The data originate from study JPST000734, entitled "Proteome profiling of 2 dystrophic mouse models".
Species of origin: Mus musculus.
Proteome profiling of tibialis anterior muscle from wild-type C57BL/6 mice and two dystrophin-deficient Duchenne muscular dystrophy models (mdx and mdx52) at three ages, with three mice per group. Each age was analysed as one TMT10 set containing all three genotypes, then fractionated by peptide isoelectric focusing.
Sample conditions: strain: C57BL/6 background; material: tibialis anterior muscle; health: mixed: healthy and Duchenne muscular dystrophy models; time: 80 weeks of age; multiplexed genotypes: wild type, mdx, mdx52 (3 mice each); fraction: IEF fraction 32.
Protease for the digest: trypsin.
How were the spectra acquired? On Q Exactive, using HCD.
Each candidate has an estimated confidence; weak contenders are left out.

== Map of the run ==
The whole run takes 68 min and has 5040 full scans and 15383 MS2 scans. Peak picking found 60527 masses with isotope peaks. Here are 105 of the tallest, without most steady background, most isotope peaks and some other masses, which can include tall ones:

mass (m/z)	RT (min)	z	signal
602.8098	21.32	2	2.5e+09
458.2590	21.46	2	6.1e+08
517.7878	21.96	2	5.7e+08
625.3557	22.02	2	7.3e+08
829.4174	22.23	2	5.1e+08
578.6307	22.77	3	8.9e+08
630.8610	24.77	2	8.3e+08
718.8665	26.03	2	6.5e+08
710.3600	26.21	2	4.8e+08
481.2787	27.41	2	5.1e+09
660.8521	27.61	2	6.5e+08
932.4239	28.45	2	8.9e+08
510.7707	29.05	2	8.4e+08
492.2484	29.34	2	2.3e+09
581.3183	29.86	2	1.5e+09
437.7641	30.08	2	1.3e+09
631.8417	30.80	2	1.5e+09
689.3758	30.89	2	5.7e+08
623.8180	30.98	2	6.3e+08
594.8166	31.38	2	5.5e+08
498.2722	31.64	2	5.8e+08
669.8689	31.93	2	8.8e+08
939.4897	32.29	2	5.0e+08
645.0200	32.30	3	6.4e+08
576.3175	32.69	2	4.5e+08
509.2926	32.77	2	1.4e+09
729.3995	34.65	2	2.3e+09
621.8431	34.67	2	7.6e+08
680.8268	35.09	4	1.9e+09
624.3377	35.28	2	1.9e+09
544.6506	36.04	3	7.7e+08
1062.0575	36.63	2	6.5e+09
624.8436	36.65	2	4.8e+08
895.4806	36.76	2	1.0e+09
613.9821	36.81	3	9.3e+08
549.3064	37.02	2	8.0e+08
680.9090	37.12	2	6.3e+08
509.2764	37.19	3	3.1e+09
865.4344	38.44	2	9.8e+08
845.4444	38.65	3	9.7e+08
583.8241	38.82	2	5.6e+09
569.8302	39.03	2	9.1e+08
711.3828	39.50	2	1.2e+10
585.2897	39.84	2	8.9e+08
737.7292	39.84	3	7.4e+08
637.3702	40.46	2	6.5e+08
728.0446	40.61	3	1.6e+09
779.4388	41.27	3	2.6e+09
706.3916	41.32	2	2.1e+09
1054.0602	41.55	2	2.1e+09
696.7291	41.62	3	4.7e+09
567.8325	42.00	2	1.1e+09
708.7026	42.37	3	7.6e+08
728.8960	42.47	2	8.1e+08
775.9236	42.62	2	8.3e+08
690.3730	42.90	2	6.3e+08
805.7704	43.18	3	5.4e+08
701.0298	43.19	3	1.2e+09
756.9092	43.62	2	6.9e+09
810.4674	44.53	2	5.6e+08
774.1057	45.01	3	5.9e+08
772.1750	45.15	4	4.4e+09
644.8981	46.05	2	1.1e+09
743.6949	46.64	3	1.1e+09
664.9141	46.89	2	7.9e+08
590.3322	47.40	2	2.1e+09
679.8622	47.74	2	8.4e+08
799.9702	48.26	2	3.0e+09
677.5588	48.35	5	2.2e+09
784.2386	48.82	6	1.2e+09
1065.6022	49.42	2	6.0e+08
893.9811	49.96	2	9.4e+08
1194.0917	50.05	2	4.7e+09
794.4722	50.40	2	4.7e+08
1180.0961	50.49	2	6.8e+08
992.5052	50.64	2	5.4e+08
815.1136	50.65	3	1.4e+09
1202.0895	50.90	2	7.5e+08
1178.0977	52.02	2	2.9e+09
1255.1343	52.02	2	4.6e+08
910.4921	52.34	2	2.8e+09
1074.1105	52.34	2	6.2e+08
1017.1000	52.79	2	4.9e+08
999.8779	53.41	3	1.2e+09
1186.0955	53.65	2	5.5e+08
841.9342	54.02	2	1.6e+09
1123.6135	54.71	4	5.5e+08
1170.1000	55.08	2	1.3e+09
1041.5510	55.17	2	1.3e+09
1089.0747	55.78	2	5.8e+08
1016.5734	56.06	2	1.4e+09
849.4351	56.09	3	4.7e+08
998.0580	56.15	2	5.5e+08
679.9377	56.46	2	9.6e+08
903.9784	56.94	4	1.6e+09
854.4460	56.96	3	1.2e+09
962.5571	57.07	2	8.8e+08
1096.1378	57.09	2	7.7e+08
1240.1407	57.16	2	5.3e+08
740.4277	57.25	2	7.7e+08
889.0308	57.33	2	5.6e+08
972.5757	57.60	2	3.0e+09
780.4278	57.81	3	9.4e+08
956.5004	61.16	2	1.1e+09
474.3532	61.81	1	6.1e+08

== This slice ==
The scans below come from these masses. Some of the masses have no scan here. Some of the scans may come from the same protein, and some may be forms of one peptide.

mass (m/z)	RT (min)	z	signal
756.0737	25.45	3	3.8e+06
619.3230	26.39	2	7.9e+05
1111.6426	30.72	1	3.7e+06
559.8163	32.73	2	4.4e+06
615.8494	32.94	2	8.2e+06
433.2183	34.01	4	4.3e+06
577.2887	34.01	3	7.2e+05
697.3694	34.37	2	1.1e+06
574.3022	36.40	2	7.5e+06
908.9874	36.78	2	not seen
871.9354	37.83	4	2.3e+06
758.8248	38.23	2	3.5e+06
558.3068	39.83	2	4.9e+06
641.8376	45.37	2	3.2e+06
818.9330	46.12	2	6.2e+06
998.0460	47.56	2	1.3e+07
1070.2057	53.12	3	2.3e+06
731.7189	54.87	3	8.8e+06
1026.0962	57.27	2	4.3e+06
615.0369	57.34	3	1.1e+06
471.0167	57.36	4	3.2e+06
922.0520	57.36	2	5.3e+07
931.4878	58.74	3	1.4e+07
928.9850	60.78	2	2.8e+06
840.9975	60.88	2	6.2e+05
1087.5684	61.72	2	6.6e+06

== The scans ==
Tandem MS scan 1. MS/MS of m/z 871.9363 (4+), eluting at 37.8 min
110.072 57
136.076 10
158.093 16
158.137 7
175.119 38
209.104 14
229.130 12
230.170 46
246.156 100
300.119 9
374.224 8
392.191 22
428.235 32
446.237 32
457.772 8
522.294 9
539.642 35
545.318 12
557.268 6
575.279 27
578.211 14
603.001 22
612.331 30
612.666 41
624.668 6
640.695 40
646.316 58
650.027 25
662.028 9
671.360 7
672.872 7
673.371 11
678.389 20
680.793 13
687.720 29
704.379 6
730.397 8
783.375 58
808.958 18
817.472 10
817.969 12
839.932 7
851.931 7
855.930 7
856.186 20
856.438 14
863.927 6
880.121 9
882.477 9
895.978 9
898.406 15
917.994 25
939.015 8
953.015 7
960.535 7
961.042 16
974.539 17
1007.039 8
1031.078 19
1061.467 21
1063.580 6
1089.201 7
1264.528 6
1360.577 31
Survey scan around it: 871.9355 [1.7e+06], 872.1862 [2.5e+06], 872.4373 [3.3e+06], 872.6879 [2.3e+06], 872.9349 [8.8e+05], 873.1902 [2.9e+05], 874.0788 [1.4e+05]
Match: (tmt)-M(ox)DK(tmt)EETK(tmt)DW(diox)ILPSDYDHAEAEAR
Confidence: very weak
Interpreted peaks:
mz,ion
175.119,y1
246.156,y2
446.237,y4
575.279,y5
646.316,y6
783.375,y7
392.191,y7^2+
898.406,y8
1061.467,y9
1360.577,y12
680.793,y12^2+
671.360,b10^3+
158.093,y1-NH3
229.130,y2-NH3
557.268,y5-H2O
428.235,b2-CH4SO
855.930,precursor-CH4SO^4+
209.104,internal HA
300.119,internal PSD
578.211,internal PSDYD
110.072,imm. H
136.076,imm. Y
230.170,intact tag
856.186,precursor-CH4SO^4+ M+1
856.438,precursor-CH4SO^4+ M+2

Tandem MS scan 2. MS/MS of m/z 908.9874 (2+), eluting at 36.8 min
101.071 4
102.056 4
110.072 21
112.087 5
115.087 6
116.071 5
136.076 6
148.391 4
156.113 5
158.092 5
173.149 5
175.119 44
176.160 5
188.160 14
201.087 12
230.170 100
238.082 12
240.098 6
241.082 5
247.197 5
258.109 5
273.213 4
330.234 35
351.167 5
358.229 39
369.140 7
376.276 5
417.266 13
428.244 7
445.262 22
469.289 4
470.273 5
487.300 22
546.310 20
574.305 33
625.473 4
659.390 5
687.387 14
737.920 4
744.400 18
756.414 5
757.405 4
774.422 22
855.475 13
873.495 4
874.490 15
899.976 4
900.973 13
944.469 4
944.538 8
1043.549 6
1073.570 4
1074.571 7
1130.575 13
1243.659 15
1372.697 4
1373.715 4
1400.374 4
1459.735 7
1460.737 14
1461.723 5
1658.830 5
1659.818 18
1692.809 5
Match: (tmt)-QSELSVAEQEQALR
Confidence: very strong
Interpreted peaks:
mz,ion
175.119,y1
487.300,y4
744.400,y6
1043.549,y9
1130.575,y10
1243.659,y11
1372.697,y12
1459.735,y13
358.229,b1
445.262,b2
574.305,b3
687.387,b4
774.422,b5
873.495,b6
1073.570,b8
158.092,y1-NH3
469.289,y4-H2O
470.273,y4-NH3
756.414,b5-H2O
855.475,b6-H2O
330.234,a1
417.266,a2
546.310,a3
659.390,a4
899.976,precursor-H2O^2+
201.087,internal AE
240.098,internal EQ-H2O
258.109,internal EQ
101.071,imm. Q
102.056,imm. E
112.087,imm. R-NH3
230.170,intact tag

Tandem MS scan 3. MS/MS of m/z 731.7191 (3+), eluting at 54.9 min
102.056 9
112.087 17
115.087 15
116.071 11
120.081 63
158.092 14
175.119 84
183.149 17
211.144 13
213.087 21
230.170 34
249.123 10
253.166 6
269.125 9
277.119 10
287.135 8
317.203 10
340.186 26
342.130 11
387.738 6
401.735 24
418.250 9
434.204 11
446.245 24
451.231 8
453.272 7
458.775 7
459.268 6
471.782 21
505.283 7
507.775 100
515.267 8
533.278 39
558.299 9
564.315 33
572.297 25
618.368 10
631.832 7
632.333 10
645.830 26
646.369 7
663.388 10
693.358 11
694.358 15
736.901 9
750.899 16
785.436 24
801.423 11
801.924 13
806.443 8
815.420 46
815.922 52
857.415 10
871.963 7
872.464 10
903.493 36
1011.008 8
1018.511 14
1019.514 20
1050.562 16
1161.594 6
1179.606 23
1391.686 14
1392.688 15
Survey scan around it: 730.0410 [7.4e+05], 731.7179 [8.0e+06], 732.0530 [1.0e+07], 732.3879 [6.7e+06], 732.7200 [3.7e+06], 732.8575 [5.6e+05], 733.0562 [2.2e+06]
Match: (tmt)-SESIRPDEFPLEIFER
Confidence: very strong
Interpreted peaks:
mz,ion
175.119,y1
451.231,y3
564.315,y4
693.358,y5
806.443,y6
903.493,y7
1050.562,y8
1179.606,y9
1391.686,y11
317.203,b1
446.245,b2
533.278,b3
401.735,b5^2+
507.775,b7^2+
572.297,b8^2+
645.830,b9^2+
694.358,b10^2+
750.899,b11^2+
815.420,b12^2+
871.963,b13^2+
158.092,y1-NH3
287.135,y2-NH3
434.204,y3-NH3
1161.594,y9-H2O
515.267,b3-H2O
785.436,b5-NH3
418.250,a2
505.283,a3
183.149,internal PL-CO
211.144,internal PL
213.087,internal PD
249.123,internal EF-CO
277.119,internal EF
340.186,internal PLE
342.130,internal PDE
453.272,internal PLEI
102.056,imm. E
112.087,imm. R-NH3
120.081,imm. F
230.170,intact tag
815.922,b12^2+ M+1
872.464,b13^2+ M+1
1392.688,y11 M+1

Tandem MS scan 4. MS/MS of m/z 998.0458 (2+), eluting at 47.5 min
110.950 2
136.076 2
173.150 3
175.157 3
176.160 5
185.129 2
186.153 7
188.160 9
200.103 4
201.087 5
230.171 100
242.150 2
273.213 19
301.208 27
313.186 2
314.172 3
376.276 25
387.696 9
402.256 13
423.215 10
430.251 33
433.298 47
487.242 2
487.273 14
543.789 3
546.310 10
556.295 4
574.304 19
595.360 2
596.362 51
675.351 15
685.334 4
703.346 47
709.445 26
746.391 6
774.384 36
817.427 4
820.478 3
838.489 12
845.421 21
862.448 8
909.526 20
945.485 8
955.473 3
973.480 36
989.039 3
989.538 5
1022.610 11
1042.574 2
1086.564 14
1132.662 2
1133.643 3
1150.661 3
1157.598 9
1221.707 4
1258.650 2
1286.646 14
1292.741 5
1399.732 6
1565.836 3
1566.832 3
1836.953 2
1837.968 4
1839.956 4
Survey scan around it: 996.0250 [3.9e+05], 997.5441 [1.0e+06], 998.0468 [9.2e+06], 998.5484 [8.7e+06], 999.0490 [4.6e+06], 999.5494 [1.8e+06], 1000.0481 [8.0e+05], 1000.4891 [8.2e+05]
Match: (tmt)-AEGSEAAQLAEIYGK(tmt)
Confidence: very strong
Interpreted peaks:
mz,ion
376.276,y1
433.298,y2
596.362,y3
709.445,y4
838.489,y5
909.526,y6
1022.610,y7
1150.661,y8
1221.707,y9
1292.741,y10
1565.836,y13
301.208,b1
430.251,b2
487.273,b3
574.304,b4
703.346,b5
774.384,b6
845.421,b7
973.480,b8
1086.564,b9
1157.598,b10
1286.646,b11
1399.732,b12
820.478,y5-H2O
1132.662,y8-H2O
1133.643,y8-NH3
556.295,b4-H2O
685.334,b5-H2O
955.473,b8-H2O
273.213,a1
402.256,a2
546.310,a4
675.351,a5
746.391,a6
817.427,a7
945.485,a8
1258.650,a11
989.039,precursor-H2O^2+
989.538,precursor-NH3^2+
185.129,internal LA
200.103,internal AQ
201.087,internal EA
242.150,internal QL
313.186,internal AQL
314.172,internal LAE
136.076,imm. Y
230.171,intact tag
1566.832,y13 M+1

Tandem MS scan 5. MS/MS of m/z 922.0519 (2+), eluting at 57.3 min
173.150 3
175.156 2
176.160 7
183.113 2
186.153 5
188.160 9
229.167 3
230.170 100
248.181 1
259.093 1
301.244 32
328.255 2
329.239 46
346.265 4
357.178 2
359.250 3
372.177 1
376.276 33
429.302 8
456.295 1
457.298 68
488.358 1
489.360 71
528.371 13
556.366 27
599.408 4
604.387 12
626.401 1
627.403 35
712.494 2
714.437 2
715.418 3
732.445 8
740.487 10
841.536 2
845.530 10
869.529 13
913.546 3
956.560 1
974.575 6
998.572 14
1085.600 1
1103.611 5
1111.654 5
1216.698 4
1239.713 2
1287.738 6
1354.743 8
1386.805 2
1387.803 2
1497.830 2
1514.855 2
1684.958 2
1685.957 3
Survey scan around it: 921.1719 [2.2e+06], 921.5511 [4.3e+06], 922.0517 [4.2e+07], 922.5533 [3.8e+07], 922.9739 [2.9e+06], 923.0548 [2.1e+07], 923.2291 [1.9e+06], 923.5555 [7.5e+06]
Match: (tmt)-VQVALEELQDLK(tmt)
Confidence: very strong
Interpreted peaks:
mz,ion
376.276,y1
489.360,y2
604.387,y3
732.445,y4
845.530,y5
974.575,y6
1103.611,y7
1216.698,y8
1287.738,y9
1386.805,y10
1514.855,y11
329.239,b1
457.298,b2
556.366,b3
627.403,b4
740.487,b5
869.529,b6
998.572,b7
1111.654,b8
1239.713,b9
1354.743,b10
359.250,y1-NH3
714.437,y4-H2O
715.418,y4-NH3
956.560,y6-H2O
1085.600,y7-H2O
1497.830,y11-NH3
301.244,a1
429.302,a2
528.371,a3
599.408,a4
712.494,a5
841.536,a6
913.546,precursor-NH3^2+
259.093,internal EE
357.178,internal LQD
372.177,internal LEE
230.170,intact tag
1387.803,y10 M+1

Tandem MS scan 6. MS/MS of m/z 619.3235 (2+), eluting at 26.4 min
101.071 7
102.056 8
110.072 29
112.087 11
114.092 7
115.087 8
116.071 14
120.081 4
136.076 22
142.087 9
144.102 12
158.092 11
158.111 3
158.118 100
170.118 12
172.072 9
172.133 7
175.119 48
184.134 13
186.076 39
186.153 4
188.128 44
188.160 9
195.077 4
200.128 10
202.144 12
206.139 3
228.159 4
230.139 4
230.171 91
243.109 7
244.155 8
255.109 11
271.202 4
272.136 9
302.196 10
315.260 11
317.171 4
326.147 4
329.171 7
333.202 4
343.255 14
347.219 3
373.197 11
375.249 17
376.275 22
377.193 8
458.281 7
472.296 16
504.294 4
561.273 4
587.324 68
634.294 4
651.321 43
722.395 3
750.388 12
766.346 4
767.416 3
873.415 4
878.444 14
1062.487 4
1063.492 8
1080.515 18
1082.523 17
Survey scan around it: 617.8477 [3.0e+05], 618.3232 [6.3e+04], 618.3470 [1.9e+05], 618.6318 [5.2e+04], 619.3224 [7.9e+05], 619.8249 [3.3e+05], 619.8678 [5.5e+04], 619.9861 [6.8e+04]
Match: (tmt)-LEDYQANR
Confidence: very strong
Interpreted peaks:
mz,ion
175.119,y1
651.321,y5
766.346,y6
343.255,b1
472.296,b2
587.324,b3
750.388,b4
878.444,b5
158.092,y1-NH3
272.136,y2-NH3
634.294,y5-NH3
315.260,a1
722.395,a4
101.071,imm. Q
102.056,imm. E
112.087,imm. R-NH3
136.076,imm. Y
230.171,intact tag

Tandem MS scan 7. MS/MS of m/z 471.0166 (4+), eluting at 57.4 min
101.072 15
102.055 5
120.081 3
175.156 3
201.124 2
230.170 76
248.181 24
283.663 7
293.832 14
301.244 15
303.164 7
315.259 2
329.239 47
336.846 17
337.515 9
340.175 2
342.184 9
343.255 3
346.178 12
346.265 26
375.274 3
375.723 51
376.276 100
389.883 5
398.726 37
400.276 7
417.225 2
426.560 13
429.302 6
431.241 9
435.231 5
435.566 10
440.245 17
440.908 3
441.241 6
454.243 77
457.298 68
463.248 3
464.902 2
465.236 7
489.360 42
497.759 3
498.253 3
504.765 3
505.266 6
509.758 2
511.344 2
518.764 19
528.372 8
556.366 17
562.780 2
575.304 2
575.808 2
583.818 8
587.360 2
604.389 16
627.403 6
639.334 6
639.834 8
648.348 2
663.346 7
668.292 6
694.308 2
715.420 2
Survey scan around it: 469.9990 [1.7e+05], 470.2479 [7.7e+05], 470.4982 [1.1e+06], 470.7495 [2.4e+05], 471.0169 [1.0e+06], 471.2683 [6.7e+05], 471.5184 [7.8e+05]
Relative to scan 5, the neutral mass is about 37.95 Da heavier. The peaks in common include scan 5's b1, b2, b3, b4, y1, y2 and y3.
Match: (tmt)-VQVALEELQDLK(tmt) with a potassium ion in place of a proton (+37.956 Da) (unlocalised)
Confidence: strong
Interpreted peaks:
mz,ion
376.276,y1
489.360,y2
604.389,y3
663.346,y9^2+
329.239,b1
457.298,b2
556.366,b3
627.403,b4
587.360,y3-NH3
715.420,y4-NH3
562.780,y7-NH3^2+
301.244,a1
429.302,a2
528.372,a3
101.072,imm. Q
102.055,imm. E
230.170,intact tag

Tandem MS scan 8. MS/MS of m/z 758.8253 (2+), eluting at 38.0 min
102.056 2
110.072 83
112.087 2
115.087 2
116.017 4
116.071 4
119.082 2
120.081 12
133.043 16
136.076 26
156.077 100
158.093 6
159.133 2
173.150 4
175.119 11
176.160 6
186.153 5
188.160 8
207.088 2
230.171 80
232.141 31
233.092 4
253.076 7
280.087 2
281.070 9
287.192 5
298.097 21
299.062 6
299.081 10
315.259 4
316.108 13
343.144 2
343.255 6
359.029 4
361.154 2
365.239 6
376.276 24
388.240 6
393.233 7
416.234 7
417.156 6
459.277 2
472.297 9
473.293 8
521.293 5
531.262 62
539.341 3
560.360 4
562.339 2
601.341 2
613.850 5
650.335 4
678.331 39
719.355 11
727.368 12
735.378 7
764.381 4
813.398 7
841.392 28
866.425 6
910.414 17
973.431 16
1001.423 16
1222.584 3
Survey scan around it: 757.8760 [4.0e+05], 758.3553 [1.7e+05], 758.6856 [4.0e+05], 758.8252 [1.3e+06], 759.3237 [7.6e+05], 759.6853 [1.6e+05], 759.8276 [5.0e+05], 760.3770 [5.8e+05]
Match: (tmt)-GEDFYC(cam)VTC(cam)H
Confidence: very strong
Interpreted peaks:
mz,ion
156.077,y1
316.108,y2
417.156,y3
287.192,b1
416.234,b2
531.262,b3
678.331,b4
841.392,b5
1001.423,b6
298.097,y2-H2O
388.240,a2
650.335,a4
813.398,a5
973.431,a6
343.144,internal C(cam)VT-H2O
361.154,internal C(cam)VT
102.056,imm. E
110.072,imm. H
120.081,imm. F
133.043,imm. C(cam)
136.076,imm. Y
230.171,intact tag

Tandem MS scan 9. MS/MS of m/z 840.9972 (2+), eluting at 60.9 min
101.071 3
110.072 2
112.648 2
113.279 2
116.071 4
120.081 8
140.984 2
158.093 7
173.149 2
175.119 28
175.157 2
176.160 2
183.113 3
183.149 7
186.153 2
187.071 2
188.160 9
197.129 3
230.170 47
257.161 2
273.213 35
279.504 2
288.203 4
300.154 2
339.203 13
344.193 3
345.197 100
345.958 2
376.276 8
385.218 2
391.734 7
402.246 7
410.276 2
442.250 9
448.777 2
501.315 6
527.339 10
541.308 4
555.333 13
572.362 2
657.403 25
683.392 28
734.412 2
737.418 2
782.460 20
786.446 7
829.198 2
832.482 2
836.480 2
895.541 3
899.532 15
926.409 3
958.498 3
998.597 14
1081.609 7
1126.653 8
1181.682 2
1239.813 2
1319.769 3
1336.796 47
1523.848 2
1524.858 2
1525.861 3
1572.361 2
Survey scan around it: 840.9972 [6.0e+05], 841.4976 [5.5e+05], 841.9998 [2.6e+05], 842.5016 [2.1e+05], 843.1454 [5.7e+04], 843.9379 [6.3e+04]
Match: (tmt)-DPLQVLEGVVGAVR
Confidence: very strong
Interpreted peaks:
mz,ion
175.119,y1
402.246,y4
501.315,y5
657.403,y7
786.446,y8
899.532,y9
998.597,y10
1126.653,y11
1336.796,y13
345.197,b1
442.250,b2
555.333,b3
683.392,b4
782.460,b5
895.541,b6
1081.609,b8
158.093,y1-NH3
257.161,y2-NH3
385.218,y4-NH3
1319.769,y13-NH3
527.339,a3
832.482,precursor-NH3^2+
187.071,internal EG
300.154,internal LEG
339.203,internal PLQ
101.071,imm. Q
230.170,intact tag

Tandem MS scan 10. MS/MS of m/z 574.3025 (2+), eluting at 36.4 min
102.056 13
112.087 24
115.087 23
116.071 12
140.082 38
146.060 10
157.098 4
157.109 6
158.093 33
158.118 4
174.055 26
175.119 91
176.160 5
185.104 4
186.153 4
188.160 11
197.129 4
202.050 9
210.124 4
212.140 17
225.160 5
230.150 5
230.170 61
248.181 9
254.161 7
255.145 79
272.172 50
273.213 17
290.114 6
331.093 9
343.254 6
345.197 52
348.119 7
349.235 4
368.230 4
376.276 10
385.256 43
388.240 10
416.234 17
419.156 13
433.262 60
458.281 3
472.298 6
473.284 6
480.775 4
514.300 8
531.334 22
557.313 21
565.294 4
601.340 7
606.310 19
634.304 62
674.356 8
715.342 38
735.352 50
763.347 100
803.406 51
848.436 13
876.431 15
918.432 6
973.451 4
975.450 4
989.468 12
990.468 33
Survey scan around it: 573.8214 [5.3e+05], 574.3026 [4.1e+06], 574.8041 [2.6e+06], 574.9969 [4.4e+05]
Match: (tmt)-DAW(diox)EIPR
Confidence: strong
Interpreted peaks:
mz,ion
175.119,y1
272.172,y2
385.256,y3
514.300,y4
803.406,y6
345.197,b1
416.234,b2
634.304,b3
763.347,b4
876.431,b5
157.109,y1-H2O
158.093,y1-NH3
254.161,y2-H2O
255.145,y2-NH3
368.230,y3-NH3
715.342,y5-NH3
388.240,a2
606.310,a3
735.352,a4
848.436,a5
565.294,precursor-H2O^2+
290.114,internal AW(diox)
348.119,internal W(diox)E
419.156,internal AW(diox)E
102.056,imm. E
112.087,imm. R-NH3
230.170,intact tag

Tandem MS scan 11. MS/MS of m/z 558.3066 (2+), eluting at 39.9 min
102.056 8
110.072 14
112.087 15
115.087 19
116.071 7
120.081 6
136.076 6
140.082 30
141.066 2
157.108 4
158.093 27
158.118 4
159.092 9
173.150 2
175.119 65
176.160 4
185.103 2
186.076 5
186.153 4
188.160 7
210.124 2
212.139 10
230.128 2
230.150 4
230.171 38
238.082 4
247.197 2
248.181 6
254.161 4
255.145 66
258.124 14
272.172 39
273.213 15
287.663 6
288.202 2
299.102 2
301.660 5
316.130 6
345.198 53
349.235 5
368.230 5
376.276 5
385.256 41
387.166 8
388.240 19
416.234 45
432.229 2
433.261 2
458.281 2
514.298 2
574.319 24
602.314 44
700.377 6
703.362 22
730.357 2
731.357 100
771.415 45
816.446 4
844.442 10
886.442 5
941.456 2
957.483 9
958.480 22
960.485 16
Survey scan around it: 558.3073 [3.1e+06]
Against scan 10, this peptide measures about 31.99 Da lighter. Recurring here: scan 10's b1, b2, y1, y2, y3 and y4. Shifted by that mass: that scan's b3 to 602.314, b4 to 731.357, b5 to 844.442, y6 to 771.415.
Match: (tmt)-DAWEIPR
Confidence: very strong
Interpreted peaks:
mz,ion
175.119,y1
272.172,y2
385.256,y3
514.298,y4
700.377,y5
771.415,y6
345.198,b1
416.234,b2
602.314,b3
731.357,b4
844.442,b5
157.108,y1-H2O
158.093,y1-NH3
254.161,y2-H2O
255.145,y2-NH3
368.230,y3-NH3
388.240,a2
574.319,a3
703.362,a4
816.446,a5
230.128,internal AW-CO
258.124,internal AW
316.130,internal WE
387.166,internal AWE
102.056,imm. E
112.087,imm. R-NH3
159.092,imm. W
230.171,intact tag

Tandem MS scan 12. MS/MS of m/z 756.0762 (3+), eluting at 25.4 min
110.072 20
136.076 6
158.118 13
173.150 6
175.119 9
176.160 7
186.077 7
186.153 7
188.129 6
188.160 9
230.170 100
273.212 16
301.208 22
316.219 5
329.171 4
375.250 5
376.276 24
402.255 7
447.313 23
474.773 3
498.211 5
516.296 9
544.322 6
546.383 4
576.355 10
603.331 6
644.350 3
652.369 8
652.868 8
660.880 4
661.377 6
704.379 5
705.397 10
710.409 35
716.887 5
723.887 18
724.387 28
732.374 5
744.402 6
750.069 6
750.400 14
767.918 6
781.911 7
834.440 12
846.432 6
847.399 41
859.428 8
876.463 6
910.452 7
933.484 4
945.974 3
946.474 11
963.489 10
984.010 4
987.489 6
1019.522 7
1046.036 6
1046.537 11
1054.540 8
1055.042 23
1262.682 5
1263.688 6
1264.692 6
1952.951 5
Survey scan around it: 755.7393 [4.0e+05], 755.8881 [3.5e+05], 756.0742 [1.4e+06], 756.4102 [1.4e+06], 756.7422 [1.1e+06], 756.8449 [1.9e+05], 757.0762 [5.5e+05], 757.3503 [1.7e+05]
Match: (tmt)-ATNSEDVK(tmt)EEEEAK(tmt)
Confidence: very strong
Interpreted peaks:
mz,ion
376.276,y1
447.313,y2
576.355,y3
705.397,y4
834.440,y5
963.489,y6
660.880,y7^2+
710.409,y8^2+
767.918,y9^2+
301.208,b1
402.255,b2
516.296,b3
603.331,b4
732.374,b5
847.399,b6
946.474,b7
652.369,b8^2+
716.887,b9^2+
910.452,b12^2+
945.974,b13^2+
273.212,a1
704.379,a5
750.069,precursor-H2O^3+
750.400,precursor-NH3^3+
230.170,intact tag
652.868,b8^2+ M+1
661.377,y7^2+ M+1

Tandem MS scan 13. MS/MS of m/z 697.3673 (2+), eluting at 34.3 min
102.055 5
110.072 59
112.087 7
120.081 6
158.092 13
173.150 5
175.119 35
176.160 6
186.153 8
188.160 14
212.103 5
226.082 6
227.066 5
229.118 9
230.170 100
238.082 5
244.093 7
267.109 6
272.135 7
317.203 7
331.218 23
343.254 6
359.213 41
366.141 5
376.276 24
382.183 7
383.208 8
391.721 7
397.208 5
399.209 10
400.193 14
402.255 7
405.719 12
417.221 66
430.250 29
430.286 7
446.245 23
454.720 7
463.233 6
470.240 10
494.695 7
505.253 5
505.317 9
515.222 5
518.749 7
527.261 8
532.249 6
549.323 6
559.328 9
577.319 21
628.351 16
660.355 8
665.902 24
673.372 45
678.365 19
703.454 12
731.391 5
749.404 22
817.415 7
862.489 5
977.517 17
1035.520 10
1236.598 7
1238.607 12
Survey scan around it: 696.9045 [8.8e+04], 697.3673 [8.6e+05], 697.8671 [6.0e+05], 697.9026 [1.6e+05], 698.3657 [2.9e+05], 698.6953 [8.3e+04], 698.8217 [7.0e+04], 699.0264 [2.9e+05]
Match: (tmt)-EAFTAIDQNR
Confidence: moderate
Interpreted peaks:
mz,ion
175.119,y1
417.221,y3
532.249,y4
817.415,y7
1035.520,y9
359.213,b1
430.250,b2
577.319,b3
678.365,b4
749.404,b5
862.489,b6
977.517,b7
158.092,y1-NH3
272.135,y2-NH3
399.209,y3-H2O
400.193,y3-NH3
515.222,y4-NH3
660.355,b4-H2O
731.391,b5-H2O
331.218,a1
402.255,a2
549.323,a3
229.118,internal ID
244.093,internal DQ
102.055,imm. E
112.087,imm. R-NH3
120.081,imm. F
230.170,intact tag

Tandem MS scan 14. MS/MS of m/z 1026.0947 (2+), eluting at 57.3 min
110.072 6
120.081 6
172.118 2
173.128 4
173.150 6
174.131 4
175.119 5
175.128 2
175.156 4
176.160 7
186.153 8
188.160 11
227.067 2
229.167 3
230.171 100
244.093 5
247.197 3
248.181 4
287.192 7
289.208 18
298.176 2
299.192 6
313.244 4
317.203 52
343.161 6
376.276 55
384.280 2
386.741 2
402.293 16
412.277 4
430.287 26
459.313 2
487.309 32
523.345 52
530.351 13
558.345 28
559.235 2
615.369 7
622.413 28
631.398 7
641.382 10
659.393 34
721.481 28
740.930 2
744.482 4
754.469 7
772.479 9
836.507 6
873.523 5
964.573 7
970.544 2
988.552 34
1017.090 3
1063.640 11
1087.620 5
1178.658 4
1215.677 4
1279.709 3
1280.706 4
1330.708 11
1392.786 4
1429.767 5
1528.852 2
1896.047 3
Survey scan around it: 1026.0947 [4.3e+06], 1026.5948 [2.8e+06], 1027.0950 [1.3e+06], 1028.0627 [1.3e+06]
Match: (tmt)-SIGATLTDVQDVVFK(tmt)
Confidence: very strong
Interpreted peaks:
mz,ion
376.276,y1
523.345,y2
622.413,y3
721.481,y4
836.507,y5
964.573,y6
1063.640,y7
1178.658,y8
1279.709,y9
1392.786,y10
317.203,b1
430.287,b2
487.309,b3
558.345,b4
659.393,b5
772.479,b6
873.523,b7
988.552,b8
1087.620,b9
1215.677,b10
1330.708,b11
1429.767,b12
1528.852,b13
412.277,b2-H2O
641.382,b5-H2O
754.469,b6-H2O
970.544,b8-H2O
289.208,a1
402.293,a2
459.313,a3
530.351,a4
631.398,a5
744.482,a6
1017.090,precursor-H2O^2+
244.093,internal QD
343.161,internal DVQ
120.081,imm. F
230.171,intact tag
1280.706,y9 M+1

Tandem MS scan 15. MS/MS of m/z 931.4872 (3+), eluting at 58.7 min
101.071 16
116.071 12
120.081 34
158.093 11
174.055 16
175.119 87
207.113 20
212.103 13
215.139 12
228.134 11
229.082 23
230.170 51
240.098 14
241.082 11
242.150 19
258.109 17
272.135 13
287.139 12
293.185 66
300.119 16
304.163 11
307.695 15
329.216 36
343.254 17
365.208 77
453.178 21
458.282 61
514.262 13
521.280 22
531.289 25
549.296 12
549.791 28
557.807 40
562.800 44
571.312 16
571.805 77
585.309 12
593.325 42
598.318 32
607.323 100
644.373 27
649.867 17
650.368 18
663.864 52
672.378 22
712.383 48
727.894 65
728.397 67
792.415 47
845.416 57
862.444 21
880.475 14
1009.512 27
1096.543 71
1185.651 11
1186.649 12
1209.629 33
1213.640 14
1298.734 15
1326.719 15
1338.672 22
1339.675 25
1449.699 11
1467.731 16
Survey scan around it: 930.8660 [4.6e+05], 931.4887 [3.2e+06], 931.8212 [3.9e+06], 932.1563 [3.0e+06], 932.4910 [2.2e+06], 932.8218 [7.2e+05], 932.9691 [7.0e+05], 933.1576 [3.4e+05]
Match: (tmt)-LDRDPASGTALQEISFW(diox)LNLER
Confidence: strong
Interpreted peaks:
mz,ion
175.119,y1
304.163,y2
531.289,y4
644.373,y5
862.444,y6
1009.512,y7
1096.543,y8
1209.629,y9
1338.672,y10
343.254,b1
458.282,b2
307.695,b3^2+
365.208,b4^2+
521.280,b8^2+
571.805,b9^2+
1213.640,b10
607.323,b10^2+
1326.719,b11
663.864,b11^2+
727.894,b12^2+
792.415,b13^2+
158.093,y1-NH3
287.139,y2-NH3
514.262,y4-NH3
845.416,y6-NH3
1449.699,y11-NH3
712.383,b4-NH3
880.475,b6-NH3
562.800,b9-H2O^2+
598.318,b10-H2O^2+
1185.651,a10
1298.734,a11
228.134,internal LN
240.098,internal QE-H2O
242.150,internal LQ
258.109,internal QE
272.135,internal DR
453.178,internal SFW(diox)
101.071,imm. Q
120.081,imm. F
230.170,intact tag
728.397,b12^2+ M+1
1186.649,a10 M+1
1339.675,y10 M+1

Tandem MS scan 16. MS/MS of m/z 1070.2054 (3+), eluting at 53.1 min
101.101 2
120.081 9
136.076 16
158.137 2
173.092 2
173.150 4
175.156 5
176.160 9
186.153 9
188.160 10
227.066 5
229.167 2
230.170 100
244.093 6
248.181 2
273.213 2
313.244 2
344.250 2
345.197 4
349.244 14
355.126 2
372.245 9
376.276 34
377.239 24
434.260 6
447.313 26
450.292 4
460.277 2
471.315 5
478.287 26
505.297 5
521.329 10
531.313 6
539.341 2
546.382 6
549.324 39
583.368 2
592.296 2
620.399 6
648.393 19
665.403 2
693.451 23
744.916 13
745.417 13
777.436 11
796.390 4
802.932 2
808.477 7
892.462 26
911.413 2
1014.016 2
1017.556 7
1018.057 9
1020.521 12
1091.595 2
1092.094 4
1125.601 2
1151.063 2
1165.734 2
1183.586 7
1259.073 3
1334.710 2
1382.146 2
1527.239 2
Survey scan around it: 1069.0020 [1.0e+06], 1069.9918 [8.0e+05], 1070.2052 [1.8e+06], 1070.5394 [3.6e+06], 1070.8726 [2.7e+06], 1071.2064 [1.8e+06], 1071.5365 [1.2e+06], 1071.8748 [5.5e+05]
Match: (tmt)-FTAVEDQYYC(cam)VDC(cam)YK(tmt)N(deam)FVAK(tmt)
Confidence: very strong
Interpreted peaks:
mz,ion
376.276,y1
447.313,y2
546.382,y3
693.451,y4
808.477,y5
1165.734,y6
583.368,y6^2+
744.916,y8^2+
377.239,b1
478.287,b2
549.324,b3
648.393,b4
777.436,b5
892.462,b6
1020.521,b7
1183.586,b8
460.277,b2-H2O
531.313,b3-H2O
349.244,a1
450.292,a2
521.329,a3
620.399,a4
173.092,internal TA
244.093,internal DQ
796.390,internal DC(cam)YK(tmt)
120.081,imm. F
136.076,imm. Y
230.170,intact tag
745.417,y8^2+ M+1

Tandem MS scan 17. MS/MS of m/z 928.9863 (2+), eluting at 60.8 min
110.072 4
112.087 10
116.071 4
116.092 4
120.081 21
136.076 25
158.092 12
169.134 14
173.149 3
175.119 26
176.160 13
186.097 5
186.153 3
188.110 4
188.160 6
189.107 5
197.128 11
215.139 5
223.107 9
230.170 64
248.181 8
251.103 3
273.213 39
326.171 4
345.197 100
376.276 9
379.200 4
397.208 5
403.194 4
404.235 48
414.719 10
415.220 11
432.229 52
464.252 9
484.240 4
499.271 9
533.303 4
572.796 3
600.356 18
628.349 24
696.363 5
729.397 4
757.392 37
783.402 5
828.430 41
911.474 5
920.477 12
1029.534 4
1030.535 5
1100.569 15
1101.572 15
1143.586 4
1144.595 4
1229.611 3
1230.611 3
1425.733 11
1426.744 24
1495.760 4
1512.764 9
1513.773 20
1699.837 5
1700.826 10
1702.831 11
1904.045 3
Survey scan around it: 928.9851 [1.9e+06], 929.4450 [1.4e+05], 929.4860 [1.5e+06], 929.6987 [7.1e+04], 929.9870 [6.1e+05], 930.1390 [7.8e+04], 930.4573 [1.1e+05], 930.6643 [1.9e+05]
Match: (tmt)-DSPVEAVFSYLTGSR
Confidence: very strong
Interpreted peaks:
mz,ion
175.119,y1
533.303,y5
696.363,y6
783.402,y7
1029.534,y9
1100.569,y10
1229.611,y11
1425.733,y13
1512.764,y14
345.197,b1
432.229,b2
628.349,b4
757.392,b5
828.430,b6
158.092,y1-NH3
403.194,y4-NH3
1143.586,b9-H2O
404.235,a2
600.356,a4
729.397,a5
920.477,precursor-NH3^2+
169.134,internal PV-CO
197.128,internal PV
215.139,internal LT
223.107,internal SY-CO
251.103,internal SY
326.171,internal PVE
397.208,internal PVEA
112.087,imm. R-NH3
120.081,imm. F
136.076,imm. Y
230.170,intact tag
1101.572,y10 M+1
1144.595,b9-H2O M+1
1230.611,y11 M+1

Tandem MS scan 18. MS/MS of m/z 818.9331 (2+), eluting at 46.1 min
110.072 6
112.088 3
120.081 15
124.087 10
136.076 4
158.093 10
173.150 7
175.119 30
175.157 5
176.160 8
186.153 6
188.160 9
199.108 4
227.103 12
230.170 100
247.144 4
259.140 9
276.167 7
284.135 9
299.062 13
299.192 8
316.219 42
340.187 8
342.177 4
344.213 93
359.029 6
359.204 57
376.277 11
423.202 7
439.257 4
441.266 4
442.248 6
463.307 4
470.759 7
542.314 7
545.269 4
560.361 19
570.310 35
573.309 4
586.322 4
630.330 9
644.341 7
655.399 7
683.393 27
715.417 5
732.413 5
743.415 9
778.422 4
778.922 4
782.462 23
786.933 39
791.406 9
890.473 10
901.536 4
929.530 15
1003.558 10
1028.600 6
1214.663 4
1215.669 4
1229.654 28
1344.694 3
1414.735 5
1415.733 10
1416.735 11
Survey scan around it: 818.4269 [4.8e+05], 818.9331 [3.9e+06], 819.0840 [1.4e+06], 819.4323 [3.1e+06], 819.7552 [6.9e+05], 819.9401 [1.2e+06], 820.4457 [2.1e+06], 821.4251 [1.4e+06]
Match: (tmt)-NPEIVFVADM(ox)TR
Confidence: very strong
Interpreted peaks:
mz,ion
175.119,y1
276.167,y2
423.202,y3
344.213,b1
441.266,b2
570.310,b3
683.393,b4
782.462,b5
929.530,b6
1028.600,b7
1214.663,b9
158.093,y1-NH3
259.140,y2-NH3
359.204,y3-CH4SO
545.269,y5-CH4SO
644.341,y6-CH4SO
791.406,y7-CH4SO
890.473,y8-CH4SO
1003.558,y9-CH4SO
1229.654,y11-CH4SO
316.219,a1
542.314,a3
655.399,a4
901.536,a6
786.933,precursor-CH4SO^2+
340.187,internal PEI
439.257,internal PEIV
586.322,internal PEIVF
112.088,imm. R-NH3
120.081,imm. F
230.170,intact tag
1215.669,b9 M+1

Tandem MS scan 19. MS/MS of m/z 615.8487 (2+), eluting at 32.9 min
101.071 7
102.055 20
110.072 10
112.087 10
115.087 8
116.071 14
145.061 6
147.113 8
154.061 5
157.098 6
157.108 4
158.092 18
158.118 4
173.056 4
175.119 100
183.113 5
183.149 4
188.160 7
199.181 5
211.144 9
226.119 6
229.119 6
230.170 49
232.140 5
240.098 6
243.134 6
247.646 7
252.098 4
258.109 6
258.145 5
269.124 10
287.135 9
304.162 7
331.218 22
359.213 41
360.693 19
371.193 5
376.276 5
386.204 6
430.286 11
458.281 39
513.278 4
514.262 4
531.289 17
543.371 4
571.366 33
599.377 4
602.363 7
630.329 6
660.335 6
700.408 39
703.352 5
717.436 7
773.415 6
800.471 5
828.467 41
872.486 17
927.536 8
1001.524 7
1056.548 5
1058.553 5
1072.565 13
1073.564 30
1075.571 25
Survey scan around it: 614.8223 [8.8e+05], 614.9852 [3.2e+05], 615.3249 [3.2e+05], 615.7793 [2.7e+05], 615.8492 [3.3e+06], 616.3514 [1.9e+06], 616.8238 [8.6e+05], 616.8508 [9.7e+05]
Match: (tmt)-EVLEQVER
Confidence: very strong
Interpreted peaks:
mz,ion
175.119,y1
304.162,y2
531.289,y4
660.335,y5
773.415,y6
872.486,y7
359.213,b1
458.281,b2
571.366,b3
700.408,b4
828.467,b5
927.536,b6
157.108,y1-H2O
158.092,y1-NH3
287.135,y2-NH3
386.204,y3-NH3
513.278,y4-H2O
514.262,y4-NH3
331.218,a1
430.286,a2
543.371,a3
800.471,a5
229.119,internal VE
240.098,internal EQ-H2O
243.134,internal LE
258.109,internal EQ
371.193,internal LEQ
101.071,imm. Q
102.055,imm. E
112.087,imm. R-NH3
230.170,intact tag

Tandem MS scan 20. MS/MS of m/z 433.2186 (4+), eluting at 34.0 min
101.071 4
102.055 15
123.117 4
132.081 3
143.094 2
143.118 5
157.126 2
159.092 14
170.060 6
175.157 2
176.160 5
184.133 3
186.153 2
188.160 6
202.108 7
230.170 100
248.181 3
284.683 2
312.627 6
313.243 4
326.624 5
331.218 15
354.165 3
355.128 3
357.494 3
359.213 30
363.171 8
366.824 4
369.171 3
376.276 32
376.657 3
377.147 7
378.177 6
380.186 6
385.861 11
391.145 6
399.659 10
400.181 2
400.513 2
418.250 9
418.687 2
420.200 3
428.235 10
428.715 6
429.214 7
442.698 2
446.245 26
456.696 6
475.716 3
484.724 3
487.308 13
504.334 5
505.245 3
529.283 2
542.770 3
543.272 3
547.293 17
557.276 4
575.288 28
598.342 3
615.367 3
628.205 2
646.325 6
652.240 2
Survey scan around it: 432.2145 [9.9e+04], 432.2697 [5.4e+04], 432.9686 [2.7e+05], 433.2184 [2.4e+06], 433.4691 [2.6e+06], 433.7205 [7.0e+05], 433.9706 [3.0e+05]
Match: (tmt)-ESEAVEWQQK(tmt) with a calcium ion in place of two protons (+37.947 Da) (unlocalised)
Confidence: strong
Interpreted peaks:
mz,ion
376.276,y1
504.334,y2
542.770,y6^2+
359.213,b1
446.245,b2
575.288,b3
646.325,b4
487.308,y2-NH3
615.367,y3-NH3
484.724,y5-NH3^2+
428.235,b2-H2O
557.276,b3-H2O
331.218,a1
418.250,a2
547.293,a3
428.715,precursor-H2O^4+
101.071,imm. Q
102.055,imm. E
159.092,imm. W
230.170,intact tag
543.272,y6^2+ M+1

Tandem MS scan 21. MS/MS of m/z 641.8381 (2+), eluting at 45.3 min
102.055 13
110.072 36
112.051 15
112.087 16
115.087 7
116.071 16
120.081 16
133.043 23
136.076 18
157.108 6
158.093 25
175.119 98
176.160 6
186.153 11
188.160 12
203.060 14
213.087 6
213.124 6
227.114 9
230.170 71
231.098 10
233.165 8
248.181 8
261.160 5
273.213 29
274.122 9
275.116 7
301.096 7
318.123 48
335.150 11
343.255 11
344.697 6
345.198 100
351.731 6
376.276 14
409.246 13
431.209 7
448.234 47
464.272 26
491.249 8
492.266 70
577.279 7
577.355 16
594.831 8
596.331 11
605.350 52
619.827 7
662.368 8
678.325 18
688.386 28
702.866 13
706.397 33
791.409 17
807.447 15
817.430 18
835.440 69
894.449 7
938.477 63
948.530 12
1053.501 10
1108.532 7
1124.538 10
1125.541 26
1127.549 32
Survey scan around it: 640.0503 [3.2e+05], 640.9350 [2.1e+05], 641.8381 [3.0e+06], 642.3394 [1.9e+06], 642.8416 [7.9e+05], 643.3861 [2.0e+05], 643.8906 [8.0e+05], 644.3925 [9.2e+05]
Match: (tmt)-DFITEIC(cam)R
Confidence: very strong
Interpreted peaks:
mz,ion
175.119,y1
335.150,y2
448.234,y3
577.279,y4
678.325,y5
791.409,y6
938.477,y7
345.198,b1
492.266,b2
605.350,b3
706.397,b4
835.440,b5
948.530,b6
157.108,y1-H2O
158.093,y1-NH3
318.123,y2-NH3
431.209,y3-NH3
688.386,b4-H2O
817.430,b5-H2O
464.272,a2
577.355,a3
807.447,a5
213.087,internal TE-H2O
231.098,internal TE
233.165,internal FI-CO
261.160,internal FI
274.122,internal IC(cam)
491.249,internal FITE
102.055,imm. E
112.087,imm. R-NH3
120.081,imm. F
133.043,imm. C(cam)
230.170,intact tag

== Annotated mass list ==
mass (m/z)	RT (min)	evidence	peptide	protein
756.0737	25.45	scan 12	(tmt)-ATNSEDVK(tmt)EEEEAK(tmt)	Plcb3
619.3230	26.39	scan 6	(tmt)-LEDYQANR	Nup98
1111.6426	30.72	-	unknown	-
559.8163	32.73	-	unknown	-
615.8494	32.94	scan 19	(tmt)-EVLEQVER	Yes1 (or a close relative)
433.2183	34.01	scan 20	(tmt)-ESEAVEWQQK(tmt) and a calcium ion in place of two protons (+37.947 Da), position not fixed by the fragments	Msn
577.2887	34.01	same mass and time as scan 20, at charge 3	(tmt)-ESEAVEWQQK(tmt) and a calcium ion in place of two protons (+37.947 Da), position not fixed by the fragments	Msn
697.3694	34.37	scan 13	(tmt)-EAFTAIDQNR (uncertain)	-
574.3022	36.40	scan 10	(tmt)-DAW(diox)EIPR	Yes1 (or a close relative)
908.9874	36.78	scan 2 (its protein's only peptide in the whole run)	(tmt)-QSELSVAEQEQALR	Ccdc22 (rests on one peptide)
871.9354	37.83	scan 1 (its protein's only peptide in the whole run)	(tmt)-M(ox)DK(tmt)EETK(tmt)DW(diox)ILPSDYDHAEAEAR (only a guess)	Calu, if the peptide is right (rests on one peptide)
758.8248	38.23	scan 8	(tmt)-GEDFYC(cam)VTC(cam)H	Fhl1
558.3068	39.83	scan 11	(tmt)-DAWEIPR	Yes1 (or a close relative)
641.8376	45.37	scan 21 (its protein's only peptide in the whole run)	(tmt)-DFITEIC(cam)R	Pnpt1 (rests on one peptide)
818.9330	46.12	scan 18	(tmt)-NPEIVFVADM(ox)TR	Vps13a
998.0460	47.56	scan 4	(tmt)-AEGSEAAQLAEIYGK(tmt)	Abcf3
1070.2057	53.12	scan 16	(tmt)-FTAVEDQYYC(cam)VDC(cam)YK(tmt)N(deam)FVAK(tmt)	Fhl1
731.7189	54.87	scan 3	(tmt)-SESIRPDEFPLEIFER	Plcb3
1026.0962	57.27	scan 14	(tmt)-SIGATLTDVQDVVFK(tmt)	Vps13a
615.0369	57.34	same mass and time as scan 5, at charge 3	(tmt)-VQVALEELQDLK(tmt)	Dync1h1
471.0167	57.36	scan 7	(tmt)-VQVALEELQDLK(tmt) with a potassium ion in place of a proton (+37.956 Da); the site is not settled	Dync1h1
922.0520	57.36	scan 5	(tmt)-VQVALEELQDLK(tmt)	Dync1h1
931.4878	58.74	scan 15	(tmt)-LDRDPASGTALQEISFW(diox)LNLER	Dync1h1
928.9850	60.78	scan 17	(tmt)-DSPVEAVFSYLTGSR	Nup98
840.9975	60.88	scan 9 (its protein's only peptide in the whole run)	(tmt)-DPLQVLEGVVGAVR	Nbas (rests on one peptide)
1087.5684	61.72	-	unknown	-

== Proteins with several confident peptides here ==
- Scans 3 and 12: 2 peptides of 1-phosphatidylinositol 4,5-bisphosphate phosphodiesterase beta-3 (Plcb3, P51432). These scans cover residues 200-215 and 1016-1029 of its 1234 residues.
- Scans 5, 7 and 15: 2 peptides of Cytoplasmic dynein 1 heavy chain 1 (Dync1h1, Q9JHU4). These scans cover residues 260-281 and 1317-1328 of its 4644 residues.
- Scans 6 and 17: 2 peptides of Nuclear pore complex protein Nup98-Nup96 (Nup98, Q6PFD9). These scans cover residues 205-212 and 1327-1341 of its 1816 residues.
- Scans 8 and 16: 2 peptides of Four and a half LIM domains protein 1 (Fhl1, P97447). These scans cover residues 145-154 and 200-219 of its 280 residues.
- Scans 10, 11 and 19: 2 peptides of Tyrosine-protein kinase Yes (Yes1, Q04736). These scans cover residues 266-272 and 478-485 of its 541 residues. Each could also come from a close relative.
- Scans 14 and 18: 2 peptides of Intermembrane lipid transfer protein VPS13A (Vps13a, Q5H8C4). These scans cover residues 1553-1564 and 2802-2816 of its 3166 residues.